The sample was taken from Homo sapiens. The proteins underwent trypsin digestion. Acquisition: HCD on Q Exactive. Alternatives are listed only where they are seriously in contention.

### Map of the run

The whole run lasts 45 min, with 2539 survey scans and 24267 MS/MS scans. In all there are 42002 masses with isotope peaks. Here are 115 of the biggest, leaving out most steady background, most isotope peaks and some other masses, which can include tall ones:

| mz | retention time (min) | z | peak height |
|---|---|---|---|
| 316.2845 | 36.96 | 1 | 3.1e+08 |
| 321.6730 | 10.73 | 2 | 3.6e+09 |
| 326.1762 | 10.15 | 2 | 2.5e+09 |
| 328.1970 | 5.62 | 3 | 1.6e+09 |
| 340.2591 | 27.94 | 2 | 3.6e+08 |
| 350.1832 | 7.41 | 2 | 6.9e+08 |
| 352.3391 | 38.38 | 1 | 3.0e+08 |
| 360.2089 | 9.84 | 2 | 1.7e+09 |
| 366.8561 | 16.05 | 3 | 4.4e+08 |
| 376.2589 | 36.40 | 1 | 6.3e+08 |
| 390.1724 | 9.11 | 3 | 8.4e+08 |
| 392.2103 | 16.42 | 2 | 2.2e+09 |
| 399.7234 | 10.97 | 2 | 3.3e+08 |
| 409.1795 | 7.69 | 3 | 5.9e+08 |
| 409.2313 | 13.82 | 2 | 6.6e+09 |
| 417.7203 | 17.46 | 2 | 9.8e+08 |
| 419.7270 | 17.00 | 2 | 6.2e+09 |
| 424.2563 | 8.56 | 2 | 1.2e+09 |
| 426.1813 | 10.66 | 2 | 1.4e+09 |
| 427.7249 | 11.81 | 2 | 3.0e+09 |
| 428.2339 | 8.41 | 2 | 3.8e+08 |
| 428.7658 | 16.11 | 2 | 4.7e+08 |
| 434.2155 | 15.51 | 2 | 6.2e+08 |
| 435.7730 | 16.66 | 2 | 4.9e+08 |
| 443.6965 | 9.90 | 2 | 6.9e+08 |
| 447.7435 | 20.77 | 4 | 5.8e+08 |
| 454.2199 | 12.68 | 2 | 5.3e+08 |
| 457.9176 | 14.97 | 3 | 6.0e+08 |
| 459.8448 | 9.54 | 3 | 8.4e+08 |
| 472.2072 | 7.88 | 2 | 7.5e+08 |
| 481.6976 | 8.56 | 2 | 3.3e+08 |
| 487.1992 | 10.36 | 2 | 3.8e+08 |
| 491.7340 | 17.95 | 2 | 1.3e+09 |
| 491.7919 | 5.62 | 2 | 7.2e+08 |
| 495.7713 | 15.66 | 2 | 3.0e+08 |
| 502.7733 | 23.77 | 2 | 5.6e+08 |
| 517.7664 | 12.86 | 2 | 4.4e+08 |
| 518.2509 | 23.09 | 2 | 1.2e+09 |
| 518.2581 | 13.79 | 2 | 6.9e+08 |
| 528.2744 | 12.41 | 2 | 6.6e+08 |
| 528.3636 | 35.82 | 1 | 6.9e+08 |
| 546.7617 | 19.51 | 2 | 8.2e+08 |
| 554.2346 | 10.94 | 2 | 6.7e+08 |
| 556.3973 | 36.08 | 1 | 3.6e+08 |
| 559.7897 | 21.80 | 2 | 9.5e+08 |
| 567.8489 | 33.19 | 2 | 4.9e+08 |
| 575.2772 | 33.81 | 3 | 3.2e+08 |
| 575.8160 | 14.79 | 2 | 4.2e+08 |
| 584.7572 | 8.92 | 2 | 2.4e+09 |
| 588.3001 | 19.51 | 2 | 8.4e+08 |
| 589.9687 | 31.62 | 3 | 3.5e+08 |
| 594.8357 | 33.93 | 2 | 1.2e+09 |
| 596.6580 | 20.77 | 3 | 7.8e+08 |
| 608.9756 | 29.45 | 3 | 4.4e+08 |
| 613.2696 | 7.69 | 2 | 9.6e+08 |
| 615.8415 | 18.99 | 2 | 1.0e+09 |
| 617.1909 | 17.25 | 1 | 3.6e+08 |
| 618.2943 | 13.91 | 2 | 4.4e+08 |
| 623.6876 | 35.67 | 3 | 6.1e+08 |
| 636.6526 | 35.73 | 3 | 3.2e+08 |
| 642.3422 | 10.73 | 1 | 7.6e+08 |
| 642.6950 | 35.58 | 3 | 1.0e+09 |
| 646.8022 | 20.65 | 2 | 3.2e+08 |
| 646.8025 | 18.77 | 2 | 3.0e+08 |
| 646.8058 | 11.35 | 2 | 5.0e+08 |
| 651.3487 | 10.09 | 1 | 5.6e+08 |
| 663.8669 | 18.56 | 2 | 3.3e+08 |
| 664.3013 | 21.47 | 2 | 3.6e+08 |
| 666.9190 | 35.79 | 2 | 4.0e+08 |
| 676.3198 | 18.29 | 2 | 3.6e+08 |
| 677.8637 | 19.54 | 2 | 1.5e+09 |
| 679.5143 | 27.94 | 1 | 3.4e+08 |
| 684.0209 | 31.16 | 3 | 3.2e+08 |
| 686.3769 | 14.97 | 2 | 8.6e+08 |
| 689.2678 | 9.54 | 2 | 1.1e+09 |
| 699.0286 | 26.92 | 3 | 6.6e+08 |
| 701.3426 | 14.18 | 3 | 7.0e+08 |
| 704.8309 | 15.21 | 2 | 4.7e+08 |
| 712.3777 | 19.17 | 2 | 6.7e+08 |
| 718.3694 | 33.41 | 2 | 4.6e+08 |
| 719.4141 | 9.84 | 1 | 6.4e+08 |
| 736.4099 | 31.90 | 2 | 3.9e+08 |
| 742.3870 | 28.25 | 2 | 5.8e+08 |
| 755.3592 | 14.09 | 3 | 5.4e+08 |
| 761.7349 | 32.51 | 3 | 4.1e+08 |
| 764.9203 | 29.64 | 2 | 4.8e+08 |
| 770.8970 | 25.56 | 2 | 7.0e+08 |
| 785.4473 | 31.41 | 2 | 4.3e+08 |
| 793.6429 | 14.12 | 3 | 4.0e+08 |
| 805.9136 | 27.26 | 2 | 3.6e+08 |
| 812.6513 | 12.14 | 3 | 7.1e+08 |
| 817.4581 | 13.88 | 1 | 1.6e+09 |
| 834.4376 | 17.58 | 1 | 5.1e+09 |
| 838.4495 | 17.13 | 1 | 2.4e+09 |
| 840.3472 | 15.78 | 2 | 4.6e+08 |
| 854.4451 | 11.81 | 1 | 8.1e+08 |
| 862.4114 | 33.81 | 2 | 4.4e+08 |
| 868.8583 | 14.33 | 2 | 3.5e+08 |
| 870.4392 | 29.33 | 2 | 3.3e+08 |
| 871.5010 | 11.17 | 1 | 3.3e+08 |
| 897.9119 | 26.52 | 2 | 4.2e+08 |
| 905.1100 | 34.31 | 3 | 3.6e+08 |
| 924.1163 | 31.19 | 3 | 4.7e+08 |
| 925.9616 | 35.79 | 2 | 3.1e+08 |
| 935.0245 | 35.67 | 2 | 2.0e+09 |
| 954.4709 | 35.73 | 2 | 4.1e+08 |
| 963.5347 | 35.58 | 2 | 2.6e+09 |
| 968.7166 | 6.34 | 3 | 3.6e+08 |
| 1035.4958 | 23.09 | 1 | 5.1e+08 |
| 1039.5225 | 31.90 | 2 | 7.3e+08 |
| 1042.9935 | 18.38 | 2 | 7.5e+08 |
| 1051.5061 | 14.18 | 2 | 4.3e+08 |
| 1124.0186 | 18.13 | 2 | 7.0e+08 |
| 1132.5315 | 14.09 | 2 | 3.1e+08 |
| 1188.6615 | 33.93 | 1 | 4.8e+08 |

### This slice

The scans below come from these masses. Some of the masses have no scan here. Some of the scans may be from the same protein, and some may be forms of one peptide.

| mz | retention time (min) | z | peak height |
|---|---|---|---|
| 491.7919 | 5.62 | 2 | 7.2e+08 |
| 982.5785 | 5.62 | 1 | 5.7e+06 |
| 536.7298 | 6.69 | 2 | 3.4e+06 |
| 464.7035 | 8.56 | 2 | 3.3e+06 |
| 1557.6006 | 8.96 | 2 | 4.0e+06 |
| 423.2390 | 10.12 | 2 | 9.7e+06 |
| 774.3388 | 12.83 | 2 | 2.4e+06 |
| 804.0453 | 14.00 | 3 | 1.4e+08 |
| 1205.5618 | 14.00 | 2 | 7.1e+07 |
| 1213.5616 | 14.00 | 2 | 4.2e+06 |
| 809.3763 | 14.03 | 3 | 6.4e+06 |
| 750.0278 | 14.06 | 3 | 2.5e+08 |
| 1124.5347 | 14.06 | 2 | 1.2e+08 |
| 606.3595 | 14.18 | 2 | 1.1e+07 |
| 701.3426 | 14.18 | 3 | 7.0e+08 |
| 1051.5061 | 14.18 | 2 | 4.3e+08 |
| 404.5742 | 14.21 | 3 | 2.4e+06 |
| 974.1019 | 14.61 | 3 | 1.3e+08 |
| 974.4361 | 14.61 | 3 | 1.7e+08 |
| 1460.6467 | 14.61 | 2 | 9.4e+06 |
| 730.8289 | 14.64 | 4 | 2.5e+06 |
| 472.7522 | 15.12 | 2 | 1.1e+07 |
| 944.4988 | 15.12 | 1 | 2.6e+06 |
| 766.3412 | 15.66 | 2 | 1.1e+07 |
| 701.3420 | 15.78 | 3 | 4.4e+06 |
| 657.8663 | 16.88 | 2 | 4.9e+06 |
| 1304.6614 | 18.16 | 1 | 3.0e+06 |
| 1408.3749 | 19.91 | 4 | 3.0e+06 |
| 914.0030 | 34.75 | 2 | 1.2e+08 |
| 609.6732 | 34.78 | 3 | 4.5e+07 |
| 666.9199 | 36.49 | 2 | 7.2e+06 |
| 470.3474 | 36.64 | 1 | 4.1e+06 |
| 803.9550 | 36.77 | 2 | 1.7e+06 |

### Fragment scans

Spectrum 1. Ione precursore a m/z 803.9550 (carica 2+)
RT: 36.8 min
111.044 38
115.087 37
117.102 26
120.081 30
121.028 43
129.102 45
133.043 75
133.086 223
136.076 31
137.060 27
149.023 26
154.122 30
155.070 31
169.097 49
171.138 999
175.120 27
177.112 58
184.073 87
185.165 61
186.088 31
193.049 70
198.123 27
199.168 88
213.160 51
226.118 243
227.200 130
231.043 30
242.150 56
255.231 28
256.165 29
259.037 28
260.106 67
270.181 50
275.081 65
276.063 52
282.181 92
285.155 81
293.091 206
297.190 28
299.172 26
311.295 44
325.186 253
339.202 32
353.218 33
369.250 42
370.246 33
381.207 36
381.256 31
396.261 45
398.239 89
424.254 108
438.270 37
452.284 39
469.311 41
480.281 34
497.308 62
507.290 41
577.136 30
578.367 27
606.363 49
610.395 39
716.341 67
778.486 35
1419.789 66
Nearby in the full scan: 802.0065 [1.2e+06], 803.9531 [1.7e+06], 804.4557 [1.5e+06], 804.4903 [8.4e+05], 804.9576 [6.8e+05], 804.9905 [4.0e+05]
Leading candidate: VLQGVLPALPQVVC[Carbamidomethyl]N, 0.98
Source protein: Choriogonadotropin subunit beta variant 2 (CGB2, Q6NT52) (or a close relative)
Ions assigned: 133.04 -> imm C(cam); 185.17 -> a2; 213.16 -> b2; 275.08 -> y2-H2O; 276.06 -> y2-NH3; 293.09 -> y2; 370.25 -> a4; 381.21 -> b4-NH3; 398.24 -> b4; 469.31 -> a5; 480.28 -> b5-NH3; 497.31 -> b5; 610.40 -> b6; 716.34 -> y6; 778.49 -> b8

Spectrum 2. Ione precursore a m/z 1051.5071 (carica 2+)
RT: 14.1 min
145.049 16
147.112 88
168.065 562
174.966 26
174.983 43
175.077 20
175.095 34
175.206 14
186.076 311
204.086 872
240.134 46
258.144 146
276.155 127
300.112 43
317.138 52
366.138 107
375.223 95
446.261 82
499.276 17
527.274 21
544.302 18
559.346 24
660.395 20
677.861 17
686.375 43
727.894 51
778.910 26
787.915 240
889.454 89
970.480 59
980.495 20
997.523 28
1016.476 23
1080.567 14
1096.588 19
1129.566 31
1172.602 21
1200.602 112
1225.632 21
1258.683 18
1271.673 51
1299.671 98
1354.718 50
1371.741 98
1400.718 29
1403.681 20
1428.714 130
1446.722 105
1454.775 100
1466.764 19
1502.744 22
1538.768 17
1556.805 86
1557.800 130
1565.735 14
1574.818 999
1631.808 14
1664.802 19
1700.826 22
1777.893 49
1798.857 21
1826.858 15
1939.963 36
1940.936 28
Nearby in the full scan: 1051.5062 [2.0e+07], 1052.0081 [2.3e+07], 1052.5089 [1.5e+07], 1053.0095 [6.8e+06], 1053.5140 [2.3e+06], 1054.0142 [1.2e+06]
Leading candidate: C[Carbamidomethyl]RPIN[Glycan:HexNAc2Hex2]ATLAVEK, 0.90
Source protein: Choriogonadotropin subunit beta variant 2 (CGB2, Q6NT52) (or a close relative)
Ions assigned: 147.11 -> y1; 168.07 -> ox HexNAc-2H2O; 186.08 -> ox HexNAc-H2O; 204.09 -> ox HexNAc; 258.14 -> y2-H2O; 276.16 -> y2; 300.11 -> b2-NH3; 317.14 -> b2; 366.14 -> ox HexHexNAc; 375.22 -> y3; 446.26 -> y4; 527.27 -> b4; 559.35 -> y5; 660.40 -> y6; 686.38 -> Y0++; 787.92 -> Y1++; 889.45 -> Y2++; 970.48 -> Y3++; 980.50 -> b9-NH3; 997.52 -> b9; 1096.59 -> b10; 1225.63 -> b11; 1371.74 -> Y0; 1574.82 -> Y1; 1777.89 -> Y2; 1939.96 -> Y3

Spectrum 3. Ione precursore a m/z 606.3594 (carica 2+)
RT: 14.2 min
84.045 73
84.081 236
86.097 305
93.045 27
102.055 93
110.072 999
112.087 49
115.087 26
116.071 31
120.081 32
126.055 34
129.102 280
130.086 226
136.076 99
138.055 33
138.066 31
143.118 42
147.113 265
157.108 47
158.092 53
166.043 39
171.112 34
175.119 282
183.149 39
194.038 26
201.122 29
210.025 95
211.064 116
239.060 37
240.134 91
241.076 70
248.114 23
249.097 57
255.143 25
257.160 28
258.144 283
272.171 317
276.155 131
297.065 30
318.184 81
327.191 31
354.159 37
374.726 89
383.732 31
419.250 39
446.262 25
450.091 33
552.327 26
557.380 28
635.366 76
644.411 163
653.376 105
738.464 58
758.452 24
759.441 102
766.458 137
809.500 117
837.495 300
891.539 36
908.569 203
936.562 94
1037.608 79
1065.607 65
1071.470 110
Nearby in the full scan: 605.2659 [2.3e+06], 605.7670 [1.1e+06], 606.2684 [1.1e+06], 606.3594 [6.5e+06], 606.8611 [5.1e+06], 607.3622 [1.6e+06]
Leading candidate: RPINATLAVEK, 0.99
Source protein: Choriogonadotropin subunit beta variant 2 (CGB2, Q6NT52) (or a close relative)
Ions assigned: 84.05 -> imm E-H2O; 84.08 -> imm K-NH3; 86.10 -> imm L/I; 102.06 -> imm E; 112.09 -> imm R-NH3; 129.10 -> y1-H2O; 130.09 -> y1-NH3; 147.11 -> y1; 258.14 -> y2-H2O; 276.16 -> y2; 318.18 -> b6-H2O++; 327.19 -> b6++; 374.73 -> b7-H2O++; 383.73 -> b7++; 419.25 -> b8++; 446.26 -> y4; 552.33 -> b5; 635.37 -> b6-H2O; 653.38 -> b6; 738.46 -> a7; 766.46 -> b7; 809.50 -> a8; 837.50 -> b8; 908.57 -> a9; 936.56 -> b9; 1037.61 -> y10-H2O; 1065.61 -> b10

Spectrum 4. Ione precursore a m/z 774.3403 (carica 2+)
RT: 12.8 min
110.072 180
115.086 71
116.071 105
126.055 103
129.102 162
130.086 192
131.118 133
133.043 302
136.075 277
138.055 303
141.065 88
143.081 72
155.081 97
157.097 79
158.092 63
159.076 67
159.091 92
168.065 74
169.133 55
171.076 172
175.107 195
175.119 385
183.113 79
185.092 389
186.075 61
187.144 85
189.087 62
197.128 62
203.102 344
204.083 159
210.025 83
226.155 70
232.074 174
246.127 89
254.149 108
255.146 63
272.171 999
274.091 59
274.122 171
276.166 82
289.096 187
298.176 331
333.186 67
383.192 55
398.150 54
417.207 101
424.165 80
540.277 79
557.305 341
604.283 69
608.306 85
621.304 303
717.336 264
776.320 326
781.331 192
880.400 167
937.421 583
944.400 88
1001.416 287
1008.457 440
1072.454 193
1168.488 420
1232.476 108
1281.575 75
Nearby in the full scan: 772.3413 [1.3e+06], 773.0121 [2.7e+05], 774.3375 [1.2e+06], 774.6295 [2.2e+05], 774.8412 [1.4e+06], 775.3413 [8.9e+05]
Leading candidate: TTIC[Carbamidomethyl]AGYC[Carbamidomethyl]PTM[Oxidation]TR, 0.55 or TTIC[Carbamidomethyl]AGYC[Carbamidomethyl]P[Oxidation]TMTR, 0.45
The doubt is over which residue is modified.
Source protein: Choriogonadotropin subunit beta variant 2 (CGB2, Q6NT52) (or a close relative)
Ions assigned (best match): 133.04 -> imm C(cam); 136.08 -> imm Y; 158.09 -> y1-NH3; 175.11 -> a2; 175.12 -> y1; 185.09 -> b2-H2O; 203.10 -> b2; 276.17 -> y2; 289.10 -> internal C[Carbamidomethyl]AG; 298.18 -> b3-H2O; 557.31 -> y5-CH4SO; 621.30 -> y5; 717.34 -> y6-CH4SO; 781.33 -> y6; 880.40 -> y7-CH4SO; 937.42 -> y8-CH4SO; 944.40 -> y7; 1001.42 -> y8; 1008.46 -> y9-CH4SO; 1072.45 -> y9; 1168.49 -> y10-CH4SO; 1232.48 -> y10; 1281.58 -> y11-CH4SO

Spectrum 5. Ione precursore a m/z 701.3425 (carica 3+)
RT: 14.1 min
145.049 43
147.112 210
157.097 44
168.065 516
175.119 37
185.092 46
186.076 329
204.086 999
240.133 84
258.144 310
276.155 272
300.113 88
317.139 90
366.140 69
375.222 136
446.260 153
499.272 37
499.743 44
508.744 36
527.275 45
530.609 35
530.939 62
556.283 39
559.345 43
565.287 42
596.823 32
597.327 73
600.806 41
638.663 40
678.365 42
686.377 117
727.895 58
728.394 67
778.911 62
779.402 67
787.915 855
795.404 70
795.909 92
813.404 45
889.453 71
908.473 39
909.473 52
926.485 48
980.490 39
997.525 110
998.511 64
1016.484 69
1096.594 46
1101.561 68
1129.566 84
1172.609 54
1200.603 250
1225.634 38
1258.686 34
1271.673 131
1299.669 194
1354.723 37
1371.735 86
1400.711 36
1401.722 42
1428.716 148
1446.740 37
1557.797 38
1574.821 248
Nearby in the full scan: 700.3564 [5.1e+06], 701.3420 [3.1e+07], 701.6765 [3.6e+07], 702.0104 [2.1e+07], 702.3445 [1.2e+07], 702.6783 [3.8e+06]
Leading candidate: C[Carbamidomethyl]RPIN[Glycan:HexNAc2Hex2]ATLAVEK, 0.90
Source protein: Choriogonadotropin subunit beta variant 2 (CGB2, Q6NT52) (or a close relative)
Ions assigned: 147.11 -> y1; 168.07 -> ox HexNAc-2H2O; 186.08 -> ox HexNAc-H2O; 204.09 -> ox HexNAc; 258.14 -> y2-H2O; 276.16 -> y2; 300.11 -> b2-NH3; 317.14 -> b2; 366.14 -> ox HexHexNAc; 375.22 -> y3; 446.26 -> y4; 527.28 -> b4; 559.35 -> y5; 686.38 -> Y0++; 787.92 -> Y1++; 813.40 -> b7; 889.45 -> Y2++; 908.47 -> b8-H2O; 926.49 -> b8; 980.49 -> b9-NH3; 997.53 -> b9; 1096.59 -> b10; 1225.63 -> b11; 1371.74 -> Y0; 1574.82 -> Y1

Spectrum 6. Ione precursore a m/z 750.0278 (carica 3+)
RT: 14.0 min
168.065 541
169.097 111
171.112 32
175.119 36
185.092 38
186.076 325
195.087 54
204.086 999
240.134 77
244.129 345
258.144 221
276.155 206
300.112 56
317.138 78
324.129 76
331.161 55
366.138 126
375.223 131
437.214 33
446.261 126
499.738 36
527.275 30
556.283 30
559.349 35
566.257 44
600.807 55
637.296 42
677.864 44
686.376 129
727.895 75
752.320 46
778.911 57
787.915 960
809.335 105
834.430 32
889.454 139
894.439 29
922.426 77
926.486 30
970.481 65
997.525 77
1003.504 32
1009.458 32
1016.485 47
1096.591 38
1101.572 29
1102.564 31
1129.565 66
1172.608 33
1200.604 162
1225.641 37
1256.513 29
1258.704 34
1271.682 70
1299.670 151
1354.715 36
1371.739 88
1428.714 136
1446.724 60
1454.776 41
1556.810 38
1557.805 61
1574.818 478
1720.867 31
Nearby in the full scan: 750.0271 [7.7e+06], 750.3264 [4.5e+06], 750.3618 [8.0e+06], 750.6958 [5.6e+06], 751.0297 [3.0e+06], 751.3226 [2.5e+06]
Leading candidate: C[Carbamidomethyl]RPIN[Glycan:HexNAc2Hex2Fuc1]ATLAVEK, 0.90
Source protein: Choriogonadotropin subunit beta variant 2 (CGB2, Q6NT52) (or a close relative)
Ions assigned: 168.07 -> ox HexNAc-2H2O; 171.11 -> internal AV; 186.08 -> ox HexNAc-H2O; 204.09 -> ox HexNAc; 258.14 -> y2-H2O; 276.16 -> y2; 300.11 -> b2-NH3; 317.14 -> b2; 366.14 -> ox HexHexNAc; 375.22 -> y3; 446.26 -> y4; 527.28 -> b4; 559.35 -> y5; 686.38 -> Y0++; 787.92 -> Y1++; 889.45 -> Y2++; 926.49 -> b8; 970.48 -> Y3++; 997.53 -> b9; 1096.59 -> b10; 1225.64 -> b11; 1371.74 -> Y0; 1574.82 -> Y1; 1720.87 -> Y1+Fuc

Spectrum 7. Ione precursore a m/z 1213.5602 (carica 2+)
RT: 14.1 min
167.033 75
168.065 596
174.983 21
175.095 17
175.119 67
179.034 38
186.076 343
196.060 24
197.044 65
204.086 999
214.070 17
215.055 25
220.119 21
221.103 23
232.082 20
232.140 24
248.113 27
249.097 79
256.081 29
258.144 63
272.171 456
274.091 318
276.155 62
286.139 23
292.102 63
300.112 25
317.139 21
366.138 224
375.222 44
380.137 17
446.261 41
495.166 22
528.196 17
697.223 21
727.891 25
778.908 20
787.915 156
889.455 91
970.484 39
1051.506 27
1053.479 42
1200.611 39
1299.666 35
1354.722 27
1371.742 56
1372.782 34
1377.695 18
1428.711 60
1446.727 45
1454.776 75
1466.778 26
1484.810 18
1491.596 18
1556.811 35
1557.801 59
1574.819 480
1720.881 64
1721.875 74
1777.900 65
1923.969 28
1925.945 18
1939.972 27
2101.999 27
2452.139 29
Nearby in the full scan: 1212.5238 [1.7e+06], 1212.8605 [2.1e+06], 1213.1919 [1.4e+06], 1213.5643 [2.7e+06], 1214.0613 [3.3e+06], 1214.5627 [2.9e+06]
Leading candidate: C[Carbamidomethyl]RPINATLAVEK, glycosylated (about 1054 Da of glycan, composition uncertain), 0.90
Source protein: Choriogonadotropin subunit beta variant 2 (CGB2, Q6NT52) (or a close relative)
Ions assigned: 168.07 -> ox HexNAc-2H2O; 186.08 -> ox HexNAc-H2O; 204.09 -> ox HexNAc; 258.14 -> y2-H2O; 276.16 -> y2; 300.11 -> b2-NH3; 317.14 -> b2; 366.14 -> ox HexHexNAc; 375.22 -> y3; 446.26 -> y4; 528.20 -> ox Hex2HexNAc; 787.92 -> Y1++; 889.46 -> Y2++; 970.48 -> Y3++; 1051.51 -> Y4++; 1371.74 -> Y0; 1574.82 -> Y1; 1777.90 -> Y2; 1939.97 -> Y3; 2102.00 -> Y4

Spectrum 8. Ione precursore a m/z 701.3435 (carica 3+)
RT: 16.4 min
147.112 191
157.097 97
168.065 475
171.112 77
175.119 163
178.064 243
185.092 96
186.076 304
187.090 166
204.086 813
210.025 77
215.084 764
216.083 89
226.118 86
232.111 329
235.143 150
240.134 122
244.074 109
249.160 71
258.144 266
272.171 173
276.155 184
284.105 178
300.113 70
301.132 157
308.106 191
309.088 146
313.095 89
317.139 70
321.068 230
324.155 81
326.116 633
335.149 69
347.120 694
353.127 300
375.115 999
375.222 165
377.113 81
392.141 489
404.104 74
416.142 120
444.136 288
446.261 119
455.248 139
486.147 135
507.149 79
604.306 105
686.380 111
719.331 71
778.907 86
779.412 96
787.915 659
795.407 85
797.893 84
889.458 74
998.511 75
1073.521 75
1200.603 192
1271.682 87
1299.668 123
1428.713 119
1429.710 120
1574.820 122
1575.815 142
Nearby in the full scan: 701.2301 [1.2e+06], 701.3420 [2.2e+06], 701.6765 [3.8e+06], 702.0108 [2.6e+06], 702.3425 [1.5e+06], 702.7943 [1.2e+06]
Leading candidate: C[Carbamidomethyl]RPIN[Glycan:HexNAc2Hex2]ATLAVEK, 0.90
Source protein: Choriogonadotropin subunit beta variant 2 (CGB2, Q6NT52) (or a close relative)
Ions assigned: 147.11 -> y1; 168.07 -> ox HexNAc-2H2O; 186.08 -> ox HexNAc-H2O; 204.09 -> ox HexNAc; 258.14 -> y2-H2O; 276.16 -> y2; 300.11 -> b2-NH3; 317.14 -> b2; 375.22 -> y3; 446.26 -> y4; 604.31 -> b11-H2O++; 686.38 -> Y0++; 787.92 -> Y1++; 889.46 -> Y2++; 1574.82 -> Y1; 1575.82 -> Y1 isotope

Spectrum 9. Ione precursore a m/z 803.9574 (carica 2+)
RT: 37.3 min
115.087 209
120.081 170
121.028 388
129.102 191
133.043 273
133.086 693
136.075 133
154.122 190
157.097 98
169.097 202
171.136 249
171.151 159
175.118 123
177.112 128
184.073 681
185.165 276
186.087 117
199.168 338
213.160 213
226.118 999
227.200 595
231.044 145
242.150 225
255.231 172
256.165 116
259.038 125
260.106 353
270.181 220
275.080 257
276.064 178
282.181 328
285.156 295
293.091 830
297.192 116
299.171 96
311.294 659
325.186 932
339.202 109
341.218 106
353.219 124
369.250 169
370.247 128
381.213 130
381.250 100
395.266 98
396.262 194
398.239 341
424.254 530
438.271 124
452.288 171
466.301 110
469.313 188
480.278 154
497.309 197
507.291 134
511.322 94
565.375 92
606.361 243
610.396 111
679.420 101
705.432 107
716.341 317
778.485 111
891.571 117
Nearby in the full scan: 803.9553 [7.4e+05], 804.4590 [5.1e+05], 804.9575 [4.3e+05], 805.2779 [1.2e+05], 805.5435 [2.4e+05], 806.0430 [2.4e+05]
The same precursor as scan 1. Recurring here: scan 1's b2, b4, b5, b6, b8, y2 and y6.
Leading candidate: VLQGVLPALPQVVC[Carbamidomethyl]N, 0.99
Source protein: Choriogonadotropin subunit beta variant 2 (CGB2, Q6NT52) (or a close relative)
Ions assigned: 133.04 -> imm C(cam); 185.17 -> a2; 213.16 -> b2; 275.08 -> y2-H2O; 276.06 -> y2-NH3; 293.09 -> y2; 341.22 -> b3; 370.25 -> a4; 381.21 -> b4-NH3; 398.24 -> b4; 469.31 -> a5; 480.28 -> b5-NH3; 497.31 -> b5; 610.40 -> b6; 716.34 -> y6; 778.49 -> b8; 891.57 -> b9

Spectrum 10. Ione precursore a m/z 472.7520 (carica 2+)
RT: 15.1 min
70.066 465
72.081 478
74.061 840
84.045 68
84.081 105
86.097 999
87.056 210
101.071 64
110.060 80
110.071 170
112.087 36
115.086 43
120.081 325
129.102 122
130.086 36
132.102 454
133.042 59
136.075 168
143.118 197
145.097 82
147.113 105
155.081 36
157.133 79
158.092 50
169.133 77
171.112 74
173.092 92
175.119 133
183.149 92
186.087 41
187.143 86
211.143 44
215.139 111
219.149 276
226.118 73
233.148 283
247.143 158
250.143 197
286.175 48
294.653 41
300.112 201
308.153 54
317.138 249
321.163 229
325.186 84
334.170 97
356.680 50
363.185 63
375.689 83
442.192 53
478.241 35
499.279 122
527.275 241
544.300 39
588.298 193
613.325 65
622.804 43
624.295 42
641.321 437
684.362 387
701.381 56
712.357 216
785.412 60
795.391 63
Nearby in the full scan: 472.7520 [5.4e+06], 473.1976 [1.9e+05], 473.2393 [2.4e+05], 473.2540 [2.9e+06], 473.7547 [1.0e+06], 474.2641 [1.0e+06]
Leading candidate: C[Carbamidomethyl]RPINATL, 0.98
Source protein: Choriogonadotropin subunit beta variant 2 (CGB2, Q6NT52) (or a close relative)
Ions assigned: 70.07 -> imm P; 74.06 -> imm T; 86.10 -> imm L/I; 87.06 -> imm N; 112.09 -> imm R-NH3; 132.10 -> y1; 133.04 -> a1; 145.10 -> internal AT-CO; 155.08 -> internal AT-H2O; 158.09 -> internal NA-CO; 173.09 -> internal AT; 183.15 -> internal PI-CO; 186.09 -> internal NA; 211.14 -> internal PI; 215.14 -> y2-H2O; 233.15 -> y2; 286.18 -> y3-H2O; 300.11 -> b2-NH3; 317.14 -> b2; 321.16 -> b5++; 325.19 -> internal PIN; 356.68 -> b6++; 499.28 -> a4; 527.28 -> b4; 613.33 -> a5; 624.30 -> b5-NH3; 641.32 -> b5; 684.36 -> a6; 712.36 -> b6; 795.39 -> b7-H2O

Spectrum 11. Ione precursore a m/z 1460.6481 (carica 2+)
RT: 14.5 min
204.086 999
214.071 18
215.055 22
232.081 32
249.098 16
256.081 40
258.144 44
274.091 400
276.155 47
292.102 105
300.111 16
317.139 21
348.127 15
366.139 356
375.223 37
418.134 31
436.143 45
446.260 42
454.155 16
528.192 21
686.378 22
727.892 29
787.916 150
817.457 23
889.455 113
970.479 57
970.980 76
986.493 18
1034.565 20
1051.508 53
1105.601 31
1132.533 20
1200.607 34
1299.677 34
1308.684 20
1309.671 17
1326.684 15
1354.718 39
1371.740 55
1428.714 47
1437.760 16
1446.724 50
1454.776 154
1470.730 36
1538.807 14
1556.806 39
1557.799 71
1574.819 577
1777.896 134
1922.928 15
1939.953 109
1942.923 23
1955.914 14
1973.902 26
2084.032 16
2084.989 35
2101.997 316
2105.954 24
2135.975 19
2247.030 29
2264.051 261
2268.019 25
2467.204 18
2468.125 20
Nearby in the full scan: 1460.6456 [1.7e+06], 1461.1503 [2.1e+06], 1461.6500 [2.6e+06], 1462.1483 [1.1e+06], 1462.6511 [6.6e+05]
Leading candidate: C[Carbamidomethyl]RPINATLAVEK with an N-glycan of about 1549 Da, composition not settled, 0.90
Source protein: Choriogonadotropin subunit beta variant 2 (CGB2, Q6NT52) (or a close relative)
Ions assigned: 204.09 -> ox HexNAc; 258.14 -> y2-H2O; 274.09 -> ox NeuAc-H2O; 276.16 -> y2; 292.10 -> ox NeuAc; 300.11 -> b2-NH3; 317.14 -> b2; 366.14 -> ox HexHexNAc; 375.22 -> y3; 446.26 -> y4; 528.19 -> ox Hex2HexNAc; 686.38 -> Y0++; 787.92 -> Y1++; 889.46 -> Y2++; 970.48 -> Y3++; 970.98 -> Y3++ isotope; 1051.51 -> Y4++; 1132.53 -> Y5++; 1371.74 -> Y0; 1574.82 -> Y1; 1777.90 -> Y2; 1939.95 -> Y3; 2102.00 -> Y4; 2264.05 -> Y5

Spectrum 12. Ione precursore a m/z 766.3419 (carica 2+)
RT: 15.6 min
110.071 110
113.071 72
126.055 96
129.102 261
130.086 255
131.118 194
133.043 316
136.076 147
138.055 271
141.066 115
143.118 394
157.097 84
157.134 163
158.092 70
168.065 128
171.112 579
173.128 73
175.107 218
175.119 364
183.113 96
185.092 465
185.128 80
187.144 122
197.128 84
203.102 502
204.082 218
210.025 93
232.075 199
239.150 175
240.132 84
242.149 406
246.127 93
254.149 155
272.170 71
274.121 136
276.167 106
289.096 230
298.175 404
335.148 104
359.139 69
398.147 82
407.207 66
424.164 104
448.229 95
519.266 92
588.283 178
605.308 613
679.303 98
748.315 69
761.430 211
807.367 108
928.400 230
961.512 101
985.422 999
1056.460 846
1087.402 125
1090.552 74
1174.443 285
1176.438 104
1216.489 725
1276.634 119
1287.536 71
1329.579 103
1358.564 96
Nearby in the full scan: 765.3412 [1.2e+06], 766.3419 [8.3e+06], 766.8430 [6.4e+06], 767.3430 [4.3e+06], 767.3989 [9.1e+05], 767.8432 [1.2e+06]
Leading candidate: TTIC[Carbamidomethyl]AGYC[Carbamidomethyl]PTMTR, 0.99
Source protein: Choriogonadotropin subunit beta variant 2 (CGB2, Q6NT52) (or a close relative)
Ions assigned: 133.04 -> imm C(cam); 136.08 -> imm Y; 158.09 -> y1-NH3; 175.11 -> a2; 175.12 -> y1; 185.09 -> b2-H2O; 203.10 -> b2; 204.08 -> internal C[Carbamidomethyl]A-CO; 232.08 -> internal C[Carbamidomethyl]A; 246.13 -> internal IC[Carbamidomethyl]-CO; 274.12 -> internal IC[Carbamidomethyl]; 276.17 -> y2; 289.10 -> internal C[Carbamidomethyl]AG; 298.18 -> b3-H2O; 359.14 -> internal C[Carbamidomethyl]PT; 407.21 -> y3; 588.28 -> y5-NH3; 605.31 -> y5; 748.32 -> y6-NH3; 928.40 -> y7; 985.42 -> y8; 1056.46 -> y9; 1216.49 -> y10; 1329.58 -> y11

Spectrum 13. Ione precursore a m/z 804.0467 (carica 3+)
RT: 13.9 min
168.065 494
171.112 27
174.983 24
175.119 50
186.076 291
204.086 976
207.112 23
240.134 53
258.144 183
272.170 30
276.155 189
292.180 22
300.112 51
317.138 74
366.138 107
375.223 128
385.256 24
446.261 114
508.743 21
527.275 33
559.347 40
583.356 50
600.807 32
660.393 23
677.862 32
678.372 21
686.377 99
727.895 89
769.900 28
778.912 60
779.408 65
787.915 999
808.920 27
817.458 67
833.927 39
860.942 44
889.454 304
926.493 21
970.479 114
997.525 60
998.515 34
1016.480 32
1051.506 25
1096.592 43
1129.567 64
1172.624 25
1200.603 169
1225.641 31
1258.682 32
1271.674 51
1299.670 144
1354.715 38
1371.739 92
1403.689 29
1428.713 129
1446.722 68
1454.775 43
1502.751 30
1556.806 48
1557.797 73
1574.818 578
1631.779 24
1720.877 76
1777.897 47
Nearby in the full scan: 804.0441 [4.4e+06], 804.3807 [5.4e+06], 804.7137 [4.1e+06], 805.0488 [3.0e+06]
Leading candidate: C[Carbamidomethyl]RPIN[Glycan:HexNAc2Hex3Fuc1]ATLAVEK, 0.90
Source protein: Choriogonadotropin subunit beta variant 2 (CGB2, Q6NT52) (or a close relative)
Ions assigned: 168.07 -> ox HexNAc-2H2O; 171.11 -> internal AV; 186.08 -> ox HexNAc-H2O; 204.09 -> ox HexNAc; 258.14 -> y2-H2O; 276.16 -> y2; 300.11 -> b2-NH3; 317.14 -> b2; 366.14 -> ox HexHexNAc; 375.22 -> y3; 446.26 -> y4; 527.28 -> b4; 559.35 -> y5; 660.39 -> y6; 686.38 -> Y0++; 787.92 -> Y1++; 860.94 -> Y1+Fuc++; 889.45 -> Y2++; 926.49 -> b8; 970.48 -> Y3++; 997.53 -> b9; 1051.51 -> Y4++; 1096.59 -> b10; 1225.64 -> b11; 1371.74 -> Y0; 1574.82 -> Y1; 1720.88 -> Y1+Fuc; 1777.90 -> Y2

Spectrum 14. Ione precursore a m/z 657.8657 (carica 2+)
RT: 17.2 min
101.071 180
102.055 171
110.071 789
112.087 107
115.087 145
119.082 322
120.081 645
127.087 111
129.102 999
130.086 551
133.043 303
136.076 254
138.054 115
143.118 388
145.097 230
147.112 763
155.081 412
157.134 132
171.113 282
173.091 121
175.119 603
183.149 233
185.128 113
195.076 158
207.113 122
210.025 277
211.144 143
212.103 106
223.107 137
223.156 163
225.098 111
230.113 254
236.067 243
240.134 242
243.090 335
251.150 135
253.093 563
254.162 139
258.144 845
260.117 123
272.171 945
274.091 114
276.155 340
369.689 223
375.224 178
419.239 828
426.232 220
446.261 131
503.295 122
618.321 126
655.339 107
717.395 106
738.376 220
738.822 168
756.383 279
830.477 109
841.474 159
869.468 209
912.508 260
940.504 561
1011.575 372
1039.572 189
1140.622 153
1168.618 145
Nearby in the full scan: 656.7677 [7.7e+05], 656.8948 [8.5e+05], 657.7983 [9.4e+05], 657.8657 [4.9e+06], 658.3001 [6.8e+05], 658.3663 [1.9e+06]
Compared with scan 3, the neutral mass is about 103.01 Da heavier. Shared peaks include scan 3's y1, y2 and y4. Shifted by that mass: scan 3's b5 to 655.34 (b6 here), b6 to 756.38 (b7 here), b7 to 869.47 (b8 here), b8 to 940.50 (b9 here), b9 to 1039.57 (b10 here).
Leading candidate: CRPINATLAVEK, 0.99
Source protein: Choriogonadotropin subunit beta variant 2 (CGB2, Q6NT52) (or a close relative)
Ions assigned: 102.06 -> imm E; 112.09 -> imm R-NH3; 129.10 -> y1-H2O; 130.09 -> y1-NH3; 147.11 -> y1; 243.09 -> b2-NH3; 258.14 -> y2-H2O; 260.12 -> b2; 276.16 -> y2; 369.69 -> b7-H2O++; 375.22 -> y3; 426.23 -> b8-H2O++; 446.26 -> y4; 655.34 -> b6; 738.38 -> b7-H2O; 756.38 -> b7; 841.47 -> a8; 869.47 -> b8; 912.51 -> a9; 940.50 -> b9; 1011.58 -> a10; 1039.57 -> b10; 1140.62 -> a11; 1168.62 -> b11

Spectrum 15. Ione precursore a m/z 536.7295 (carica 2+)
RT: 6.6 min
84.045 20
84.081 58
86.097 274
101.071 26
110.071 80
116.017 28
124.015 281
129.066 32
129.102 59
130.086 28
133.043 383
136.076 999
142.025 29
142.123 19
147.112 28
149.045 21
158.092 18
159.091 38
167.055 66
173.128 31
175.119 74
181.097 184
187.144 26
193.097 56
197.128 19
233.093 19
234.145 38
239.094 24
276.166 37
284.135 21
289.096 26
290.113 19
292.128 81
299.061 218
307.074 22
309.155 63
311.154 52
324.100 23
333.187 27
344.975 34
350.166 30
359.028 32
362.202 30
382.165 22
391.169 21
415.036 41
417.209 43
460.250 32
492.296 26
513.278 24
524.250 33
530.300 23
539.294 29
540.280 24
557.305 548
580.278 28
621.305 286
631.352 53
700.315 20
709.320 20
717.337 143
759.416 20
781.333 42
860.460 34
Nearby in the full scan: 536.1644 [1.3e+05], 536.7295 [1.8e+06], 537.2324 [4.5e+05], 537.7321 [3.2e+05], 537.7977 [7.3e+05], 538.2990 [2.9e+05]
Leading candidate: AGYC[Carbamidomethyl]PTM[Oxidation]TR, 0.95
Source protein: Choriogonadotropin subunit beta variant 2 (CGB2, Q6NT52) (or a close relative)
Ions assigned: 101.07 -> a2; 129.07 -> b2; 133.04 -> imm C(cam); 136.08 -> imm Y; 158.09 -> y1-NH3; 175.12 -> y1; 276.17 -> y2; 292.13 -> b3; 311.15 -> y5++; 382.17 -> y6-H2O++; 391.17 -> y6++; 460.25 -> y4-CH4SO; 524.25 -> y4; 557.31 -> y5-CH4SO; 621.31 -> y5; 717.34 -> y6-CH4SO; 781.33 -> y6

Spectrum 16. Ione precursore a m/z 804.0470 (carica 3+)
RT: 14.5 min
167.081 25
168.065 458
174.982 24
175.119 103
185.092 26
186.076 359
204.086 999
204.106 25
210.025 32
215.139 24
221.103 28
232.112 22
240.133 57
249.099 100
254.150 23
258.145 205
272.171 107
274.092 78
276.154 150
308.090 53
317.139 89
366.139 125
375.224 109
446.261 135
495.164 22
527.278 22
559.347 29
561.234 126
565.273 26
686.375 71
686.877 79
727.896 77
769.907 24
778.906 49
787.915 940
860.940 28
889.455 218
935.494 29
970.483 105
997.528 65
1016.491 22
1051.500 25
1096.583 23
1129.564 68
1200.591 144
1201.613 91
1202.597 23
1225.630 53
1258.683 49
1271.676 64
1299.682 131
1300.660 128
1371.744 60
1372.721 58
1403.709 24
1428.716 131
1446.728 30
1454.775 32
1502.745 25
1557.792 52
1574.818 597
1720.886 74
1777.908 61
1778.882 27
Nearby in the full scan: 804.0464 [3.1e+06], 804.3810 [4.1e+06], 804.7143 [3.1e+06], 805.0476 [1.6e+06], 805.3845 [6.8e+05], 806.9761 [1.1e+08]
Leading candidate: C[Carbamidomethyl]RPINATLAVEK carrying about 1038 Da of N-glycan of unsettled composition, 0.90
Source protein: Choriogonadotropin subunit beta variant 2 (CGB2, Q6NT52) (or a close relative)
Ions assigned: 168.07 -> ox HexNAc-2H2O; 186.08 -> ox HexNAc-H2O; 204.09 -> ox HexNAc; 215.14 -> internal TL; 258.15 -> y2-H2O; 276.15 -> y2; 317.14 -> b2; 366.14 -> ox HexHexNAc; 375.22 -> y3; 446.26 -> y4; 527.28 -> b4; 559.35 -> y5; 686.38 -> Y0++; 686.88 -> Y0++ isotope; 787.92 -> Y1++; 860.94 -> Y1+Fuc++; 889.46 -> Y2++; 970.48 -> Y3++; 997.53 -> b9; 1051.50 -> Y4++; 1096.58 -> b10; 1225.63 -> b11; 1371.74 -> Y0; 1574.82 -> Y1; 1720.89 -> Y1+Fuc; 1777.91 -> Y2

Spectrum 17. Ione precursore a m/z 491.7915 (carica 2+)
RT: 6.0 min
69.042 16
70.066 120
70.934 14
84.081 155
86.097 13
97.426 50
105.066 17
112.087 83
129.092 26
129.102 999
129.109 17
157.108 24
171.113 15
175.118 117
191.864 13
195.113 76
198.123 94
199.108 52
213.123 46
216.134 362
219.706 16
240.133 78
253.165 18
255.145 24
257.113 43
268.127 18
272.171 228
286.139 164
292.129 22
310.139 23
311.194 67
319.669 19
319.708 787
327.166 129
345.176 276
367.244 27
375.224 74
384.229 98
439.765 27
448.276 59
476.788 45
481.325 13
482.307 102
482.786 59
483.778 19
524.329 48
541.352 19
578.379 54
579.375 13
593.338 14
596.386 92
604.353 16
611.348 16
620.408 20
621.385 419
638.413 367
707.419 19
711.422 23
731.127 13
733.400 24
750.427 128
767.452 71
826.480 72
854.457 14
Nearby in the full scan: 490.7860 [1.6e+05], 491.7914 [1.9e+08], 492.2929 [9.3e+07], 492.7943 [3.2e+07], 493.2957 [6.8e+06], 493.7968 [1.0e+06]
Leading candidate: SKEPLRPR, 0.99
Source protein: Choriogonadotropin subunit beta variant 2 (CGB2, Q6NT52) (or a close relative)
Ions assigned: 70.07 -> imm P; 84.08 -> imm K-NH3; 86.10 -> imm L/I; 112.09 -> imm R-NH3; 157.11 -> y1-H2O; 175.12 -> y1; 198.12 -> b2-H2O; 199.11 -> b2-NH3; 216.13 -> b2; 255.15 -> y2-NH3; 272.17 -> y2; 311.19 -> y5-NH3++; 319.71 -> y5++; 327.17 -> b3-H2O; 345.18 -> b3; 367.24 -> internal PLR; 375.22 -> y6-H2O++; 384.23 -> y6++; 439.77 -> y7-NH3++; 448.28 -> y7++; 482.79 -> prec-H2O++; 524.33 -> y4-NH3; 541.35 -> y4; 621.39 -> y5-NH3; 638.41 -> y5; 750.43 -> y6-NH3; 767.45 -> y6

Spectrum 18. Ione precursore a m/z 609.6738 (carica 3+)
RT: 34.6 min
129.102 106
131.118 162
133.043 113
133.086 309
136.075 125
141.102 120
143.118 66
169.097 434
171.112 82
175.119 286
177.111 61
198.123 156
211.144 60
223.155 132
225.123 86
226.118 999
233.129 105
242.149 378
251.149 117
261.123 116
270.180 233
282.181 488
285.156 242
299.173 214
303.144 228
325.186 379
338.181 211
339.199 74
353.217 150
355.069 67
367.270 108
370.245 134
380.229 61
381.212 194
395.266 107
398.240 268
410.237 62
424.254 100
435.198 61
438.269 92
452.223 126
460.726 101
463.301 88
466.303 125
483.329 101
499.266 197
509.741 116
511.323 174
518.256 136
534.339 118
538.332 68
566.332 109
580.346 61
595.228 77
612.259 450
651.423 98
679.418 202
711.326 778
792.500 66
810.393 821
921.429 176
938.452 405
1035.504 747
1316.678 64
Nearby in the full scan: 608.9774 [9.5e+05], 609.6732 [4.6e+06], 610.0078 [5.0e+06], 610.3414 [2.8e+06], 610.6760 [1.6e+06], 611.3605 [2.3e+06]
Leading candidate: LQGVLPALPQVVC[Carbamidomethyl]NYR, 0.99
Source protein: Choriogonadotropin subunit beta variant 2 (CGB2, Q6NT52) (or a close relative)
Ions assigned: 133.04 -> imm C(cam); 136.08 -> imm Y; 141.10 -> internal PA-CO; 169.10 -> internal PA; 175.12 -> y1; 198.12 -> internal PQ-CO; 211.14 -> internal LP; 225.12 -> b2-NH3; 226.12 -> internal PQ; 242.15 -> b2; 270.18 -> internal GVL; 282.18 -> internal LPA; 285.16 -> internal QGV; 299.17 -> b3; 325.19 -> internal PQV; 338.18 -> y2; 370.25 -> a4; 380.23 -> b4-H2O; 381.21 -> b4-NH3; 395.27 -> internal LPAL; 398.24 -> b4; 410.24 -> internal ALPQ; 424.25 -> internal PQVV; 435.20 -> y3-NH3; 438.27 -> internal LPQV; 452.22 -> y3; 483.33 -> a5; 509.74 -> y8-NH3++; 511.32 -> b5; 518.26 -> y8++; 595.23 -> y4-NH3; 612.26 -> y4; 651.42 -> a7; 679.42 -> b7; 711.33 -> y5; 792.50 -> b8; 810.39 -> y6; 921.43 -> y7-NH3; 938.45 -> y7; 1035.50 -> y8; 1316.68 -> y11

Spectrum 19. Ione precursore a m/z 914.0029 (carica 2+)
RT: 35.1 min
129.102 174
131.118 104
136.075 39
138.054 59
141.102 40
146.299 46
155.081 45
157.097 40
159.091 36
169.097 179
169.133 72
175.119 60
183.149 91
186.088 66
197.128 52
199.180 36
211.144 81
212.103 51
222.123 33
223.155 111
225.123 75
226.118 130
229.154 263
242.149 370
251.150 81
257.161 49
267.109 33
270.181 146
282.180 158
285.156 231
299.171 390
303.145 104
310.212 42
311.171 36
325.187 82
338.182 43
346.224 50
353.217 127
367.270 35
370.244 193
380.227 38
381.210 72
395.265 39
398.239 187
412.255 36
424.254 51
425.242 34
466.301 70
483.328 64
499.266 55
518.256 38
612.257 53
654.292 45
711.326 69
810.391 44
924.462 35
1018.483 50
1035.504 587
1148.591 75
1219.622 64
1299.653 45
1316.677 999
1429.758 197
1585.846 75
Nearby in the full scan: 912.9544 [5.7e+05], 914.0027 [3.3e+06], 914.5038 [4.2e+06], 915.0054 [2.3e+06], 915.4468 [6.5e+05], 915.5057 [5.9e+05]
The same neutral mass as scan 18, in a different charge state and at about the same time. Recurring here: scan 18's y1, y2, y4, y5, y6, y8, y8++ and y11.
Leading candidate: LQGVLPALPQVVC[Carbamidomethyl]NYR, 0.99
Source protein: Choriogonadotropin subunit beta variant 2 (CGB2, Q6NT52) (or a close relative)
Ions assigned: 129.10 -> internal GV-CO; 136.08 -> imm Y; 141.10 -> internal PA-CO; 157.10 -> internal GV; 169.10 -> internal PA; 175.12 -> y1; 183.15 -> internal LP-CO; 186.09 -> internal QG; 211.14 -> internal LP; 225.12 -> b2-NH3; 226.12 -> internal PQ; 242.15 -> b2; 270.18 -> internal GVL; 282.18 -> internal LPA; 285.16 -> internal QGV; 299.17 -> b3; 310.21 -> internal VLP; 325.19 -> internal PQV; 338.18 -> y2; 370.24 -> a4; 380.23 -> b4-H2O; 381.21 -> b4-NH3; 395.27 -> internal LPAL; 398.24 -> b4; 424.25 -> internal PQVV; 518.26 -> y8++; 612.26 -> y4; 711.33 -> y5; 810.39 -> y6; 1018.48 -> y8-NH3; 1035.50 -> y8; 1148.59 -> y9; 1219.62 -> y10; 1299.65 -> y11-NH3; 1316.68 -> y11; 1429.76 -> y12; 1585.85 -> y14

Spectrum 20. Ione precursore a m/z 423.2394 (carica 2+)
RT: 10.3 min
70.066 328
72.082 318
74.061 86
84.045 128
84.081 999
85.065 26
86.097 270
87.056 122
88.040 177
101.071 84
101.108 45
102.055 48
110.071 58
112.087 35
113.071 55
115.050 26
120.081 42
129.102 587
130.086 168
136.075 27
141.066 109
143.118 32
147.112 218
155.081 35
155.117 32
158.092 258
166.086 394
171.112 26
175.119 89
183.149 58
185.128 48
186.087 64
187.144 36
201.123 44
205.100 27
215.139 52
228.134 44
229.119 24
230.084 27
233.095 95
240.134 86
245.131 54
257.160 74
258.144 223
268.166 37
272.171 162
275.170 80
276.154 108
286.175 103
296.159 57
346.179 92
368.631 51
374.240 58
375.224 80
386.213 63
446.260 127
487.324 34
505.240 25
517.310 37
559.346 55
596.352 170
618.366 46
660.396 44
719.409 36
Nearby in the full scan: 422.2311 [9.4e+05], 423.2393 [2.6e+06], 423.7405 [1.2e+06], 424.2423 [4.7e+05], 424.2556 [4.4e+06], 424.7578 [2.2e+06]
Relative to scan 3, the neutral mass is about 366.24 Da lighter. The peaks in common include that scan's y1, y2 and y4. Shifted by that mass: scan 3's b5 to 186.09 (b2 here).
Leading candidate: NATLAVEK, 0.99
Source protein: Choriogonadotropin subunit beta variant 2 (CGB2, Q6NT52) (or a close relative)
Ions assigned: 72.08 -> imm V; 74.06 -> imm T; 84.05 -> imm E-H2O; 84.08 -> imm K-NH3; 86.10 -> imm L/I; 87.06 -> a1; 101.11 -> imm K; 102.06 -> imm E; 129.10 -> y1-H2O; 130.09 -> y1-NH3; 147.11 -> y1; 158.09 -> a2; 186.09 -> b2; 258.14 -> y2-H2O; 268.17 -> internal ATL-H2O; 276.15 -> y2; 286.18 -> internal ATL; 375.22 -> y3; 446.26 -> y4; 559.35 -> y5; 660.40 -> y6

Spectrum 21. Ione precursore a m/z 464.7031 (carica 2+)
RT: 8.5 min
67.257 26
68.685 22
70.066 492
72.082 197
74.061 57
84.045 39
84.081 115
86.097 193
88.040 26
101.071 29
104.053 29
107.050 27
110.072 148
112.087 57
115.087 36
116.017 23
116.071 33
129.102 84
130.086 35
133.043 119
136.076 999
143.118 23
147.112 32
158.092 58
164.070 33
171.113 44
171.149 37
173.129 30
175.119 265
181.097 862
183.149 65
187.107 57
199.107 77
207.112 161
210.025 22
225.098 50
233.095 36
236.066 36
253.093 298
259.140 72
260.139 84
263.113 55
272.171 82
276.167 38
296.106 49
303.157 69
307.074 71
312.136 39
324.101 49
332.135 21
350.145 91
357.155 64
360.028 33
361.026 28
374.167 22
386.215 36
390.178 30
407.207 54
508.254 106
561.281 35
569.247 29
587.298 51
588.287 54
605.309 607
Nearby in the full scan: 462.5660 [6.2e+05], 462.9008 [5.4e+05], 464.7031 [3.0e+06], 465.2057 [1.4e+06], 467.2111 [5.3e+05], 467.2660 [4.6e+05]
Compared with scan 12, the neutral mass is about 603.28 Da lighter. Shared peaks include scan 12's y1, y2, y3 and y5.
Leading candidate: YC[Carbamidomethyl]PTMTR, 0.99
Source protein: Choriogonadotropin subunit beta variant 2 (CGB2, Q6NT52) (or a close relative)
Ions assigned: 70.07 -> imm P; 74.06 -> imm T; 104.05 -> imm M; 112.09 -> imm R-NH3; 133.04 -> imm C(cam); 136.08 -> imm Y; 158.09 -> y1-NH3; 171.11 -> internal PT-CO; 175.12 -> y1; 181.10 -> internal PT-H2O; 199.11 -> internal PT; 233.10 -> internal TM; 259.14 -> y2-NH3; 276.17 -> y2; 296.11 -> a2; 303.16 -> y5++; 324.10 -> b2; 374.17 -> y6-H2O++; 390.18 -> y3-NH3; 407.21 -> y3; 508.25 -> y4; 587.30 -> y5-H2O; 588.29 -> y5-NH3; 605.31 -> y5

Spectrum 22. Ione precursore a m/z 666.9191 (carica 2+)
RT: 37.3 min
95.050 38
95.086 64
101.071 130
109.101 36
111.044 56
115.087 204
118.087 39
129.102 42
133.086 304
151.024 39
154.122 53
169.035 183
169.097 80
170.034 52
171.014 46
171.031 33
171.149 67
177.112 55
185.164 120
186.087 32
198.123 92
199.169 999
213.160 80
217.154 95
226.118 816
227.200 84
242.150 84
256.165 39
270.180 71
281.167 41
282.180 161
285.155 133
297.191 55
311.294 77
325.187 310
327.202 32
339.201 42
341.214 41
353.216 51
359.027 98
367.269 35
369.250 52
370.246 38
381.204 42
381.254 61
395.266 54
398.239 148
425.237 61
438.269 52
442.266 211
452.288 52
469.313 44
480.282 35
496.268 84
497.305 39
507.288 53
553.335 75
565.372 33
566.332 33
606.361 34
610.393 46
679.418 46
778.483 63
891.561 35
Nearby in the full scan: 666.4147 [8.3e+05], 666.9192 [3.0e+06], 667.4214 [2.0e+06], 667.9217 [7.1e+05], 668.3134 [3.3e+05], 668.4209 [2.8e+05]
Compared with scan 1, this peptide measures about 274.07 Da lighter. Shared peaks include that scan's b2, b4, b5, b6 and b8. Moved by the same mass: that scan's y6 to 442.27 (y4 here).
Leading candidate: VLQGVLPALPQVV, 0.99
Source protein: Choriogonadotropin subunit beta variant 2 (CGB2, Q6NT52) (or a close relative)
Ions assigned: 101.07 -> imm Q; 118.09 -> y1; 185.16 -> a2; 213.16 -> b2; 217.15 -> y2; 327.20 -> y3-H2O; 341.21 -> b3; 370.25 -> a4; 398.24 -> b4; 425.24 -> y4-NH3; 442.27 -> y4; 469.31 -> a5; 480.28 -> b5-NH3; 497.31 -> b5; 610.39 -> b6; 778.48 -> b8; 891.56 -> b9

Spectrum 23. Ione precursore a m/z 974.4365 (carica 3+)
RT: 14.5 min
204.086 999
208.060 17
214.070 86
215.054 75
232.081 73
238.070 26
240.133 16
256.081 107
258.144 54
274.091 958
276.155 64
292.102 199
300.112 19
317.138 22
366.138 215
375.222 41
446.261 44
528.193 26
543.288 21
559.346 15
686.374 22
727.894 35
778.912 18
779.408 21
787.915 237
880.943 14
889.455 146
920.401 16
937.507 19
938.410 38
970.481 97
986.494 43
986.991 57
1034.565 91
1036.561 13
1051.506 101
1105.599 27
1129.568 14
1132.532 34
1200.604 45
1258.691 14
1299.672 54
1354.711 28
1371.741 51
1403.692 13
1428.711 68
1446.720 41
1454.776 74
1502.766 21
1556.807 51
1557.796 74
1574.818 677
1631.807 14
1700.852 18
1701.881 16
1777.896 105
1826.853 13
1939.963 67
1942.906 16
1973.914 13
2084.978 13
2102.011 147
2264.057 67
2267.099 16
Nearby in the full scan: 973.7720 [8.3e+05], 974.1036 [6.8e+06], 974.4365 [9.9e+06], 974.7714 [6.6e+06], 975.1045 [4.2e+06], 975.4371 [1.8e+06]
Leading candidate: C[Carbamidomethyl]RPIN[Glycan:HexNAc3Hex4NeuAc1]ATLAVEK picked at isotope +1, 0.90
Source protein: Choriogonadotropin subunit beta variant 2 (CGB2, Q6NT52) (or a close relative)
Ions assigned: 204.09 -> ox HexNAc; 258.14 -> y2-H2O; 274.09 -> ox NeuAc-H2O; 276.16 -> y2; 292.10 -> ox NeuAc; 300.11 -> b2-NH3; 317.14 -> b2; 366.14 -> ox HexHexNAc; 375.22 -> y3; 446.26 -> y4; 528.19 -> ox Hex2HexNAc; 559.35 -> y5; 686.37 -> Y0++; 787.92 -> Y1++; 889.46 -> Y2++; 970.48 -> Y3++; 1051.51 -> Y4++; 1132.53 -> Y5++; 1371.74 -> Y0; 1574.82 -> Y1; 1777.90 -> Y2; 1939.96 -> Y3; 2102.01 -> Y4; 2264.06 -> Y5

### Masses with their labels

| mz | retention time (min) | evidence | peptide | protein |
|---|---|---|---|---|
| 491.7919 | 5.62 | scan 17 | SKEPLRPR | CGB2 (or a close relative) |
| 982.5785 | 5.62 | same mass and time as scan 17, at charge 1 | SKEPLRPR | CGB2 (or a close relative) |
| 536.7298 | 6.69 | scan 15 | AGYC[Carbamidomethyl]PTM[Oxidation]TR | CGB2 (or a close relative) |
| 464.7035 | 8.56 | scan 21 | YC[Carbamidomethyl]PTMTR | CGB2 (or a close relative) |
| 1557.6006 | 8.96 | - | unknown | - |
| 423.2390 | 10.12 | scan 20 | NATLAVEK | CGB2 (or a close relative) |
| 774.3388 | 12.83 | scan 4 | TTIC[Carbamidomethyl]AGYC[Carbamidomethyl]PTM[Oxidation]TR (site uncertain) | CGB2 (or a close relative) |
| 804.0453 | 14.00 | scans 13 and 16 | C[Carbamidomethyl]RPIN[Glycan:HexNAc2Hex3Fuc1]ATLAVEK | CGB2 (or a close relative) |
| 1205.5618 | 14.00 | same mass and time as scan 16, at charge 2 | C[Carbamidomethyl]RPINATLAVEK carrying about 1038 Da of N-glycan of unsettled composition | CGB2 (or a close relative) |
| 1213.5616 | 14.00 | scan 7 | C[Carbamidomethyl]RPINATLAVEK, glycosylated (about 1054 Da of glycan, composition uncertain) | CGB2 (or a close relative) |
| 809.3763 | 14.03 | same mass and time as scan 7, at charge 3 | C[Carbamidomethyl]RPINATLAVEK with an N-glycan of about 1054 Da, composition not settled | CGB2 (or a close relative) |
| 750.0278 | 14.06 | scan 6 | C[Carbamidomethyl]RPIN[Glycan:HexNAc2Hex2Fuc1]ATLAVEK | CGB2 (or a close relative) |
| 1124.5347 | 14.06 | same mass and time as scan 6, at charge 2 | C[Carbamidomethyl]RPIN[Glycan:HexNAc2Hex2Fuc1]ATLAVEK | CGB2 (or a close relative) |
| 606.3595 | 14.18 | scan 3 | RPINATLAVEK | CGB2 (or a close relative) |
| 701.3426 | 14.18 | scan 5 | C[Carbamidomethyl]RPIN[Glycan:HexNAc2Hex2]ATLAVEK | CGB2 (or a close relative) |
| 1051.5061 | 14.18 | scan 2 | C[Carbamidomethyl]RPIN[Glycan:HexNAc2Hex2]ATLAVEK | CGB2 (or a close relative) |
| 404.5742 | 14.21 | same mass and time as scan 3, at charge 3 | RPINATLAVEK | CGB2 (or a close relative) |
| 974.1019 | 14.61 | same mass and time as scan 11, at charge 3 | C[Carbamidomethyl]RPINATLAVEK carrying about 1549 Da of N-glycan of unsettled composition | CGB2 (or a close relative) |
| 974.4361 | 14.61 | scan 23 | C[Carbamidomethyl]RPIN[Glycan:HexNAc3Hex4NeuAc1]ATLAVEK picked at isotope +1 | CGB2 (or a close relative) |
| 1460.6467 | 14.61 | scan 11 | C[Carbamidomethyl]RPINATLAVEK carrying about 1549 Da of N-glycan of unsettled composition | CGB2 (or a close relative) |
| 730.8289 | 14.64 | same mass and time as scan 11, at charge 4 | C[Carbamidomethyl]RPINATLAVEK carrying about 1549 Da of N-glycan of unsettled composition | CGB2 (or a close relative) |
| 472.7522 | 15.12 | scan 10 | C[Carbamidomethyl]RPINATL | CGB2 (or a close relative) |
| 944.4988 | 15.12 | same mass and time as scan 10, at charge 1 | C[Carbamidomethyl]RPINATL | CGB2 (or a close relative) |
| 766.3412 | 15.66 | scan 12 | TTIC[Carbamidomethyl]AGYC[Carbamidomethyl]PTMTR | CGB2 (or a close relative) |
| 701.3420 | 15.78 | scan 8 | C[Carbamidomethyl]RPIN[Glycan:HexNAc2Hex2]ATLAVEK | CGB2 (or a close relative) |
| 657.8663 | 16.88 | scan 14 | CRPINATLAVEK | CGB2 (or a close relative) |
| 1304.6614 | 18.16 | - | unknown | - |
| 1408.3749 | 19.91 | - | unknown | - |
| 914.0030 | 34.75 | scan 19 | LQGVLPALPQVVC[Carbamidomethyl]NYR | CGB2 (or a close relative) |
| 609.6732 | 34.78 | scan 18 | LQGVLPALPQVVC[Carbamidomethyl]NYR | CGB2 (or a close relative) |
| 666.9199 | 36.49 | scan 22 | VLQGVLPALPQVV | CGB2 (or a close relative) |
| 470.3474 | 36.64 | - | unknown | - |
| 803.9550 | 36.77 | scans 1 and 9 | VLQGVLPALPQVVC[Carbamidomethyl]N | CGB2 (or a close relative) |

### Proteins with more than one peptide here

- Scans 1, 2, 3, 4, 5, 6, 7, 8, 9, 10, 11, 12, 13, 14, 15, 16, 17, 18, 19, 20, 21, 22 and 23: 11 peptides of Choriogonadotropin subunit beta variant 2 (CGB2, Q6NT52). These scans cover residues 19-38 and 49-78 of its 163 residues. Each could also come from a close relative.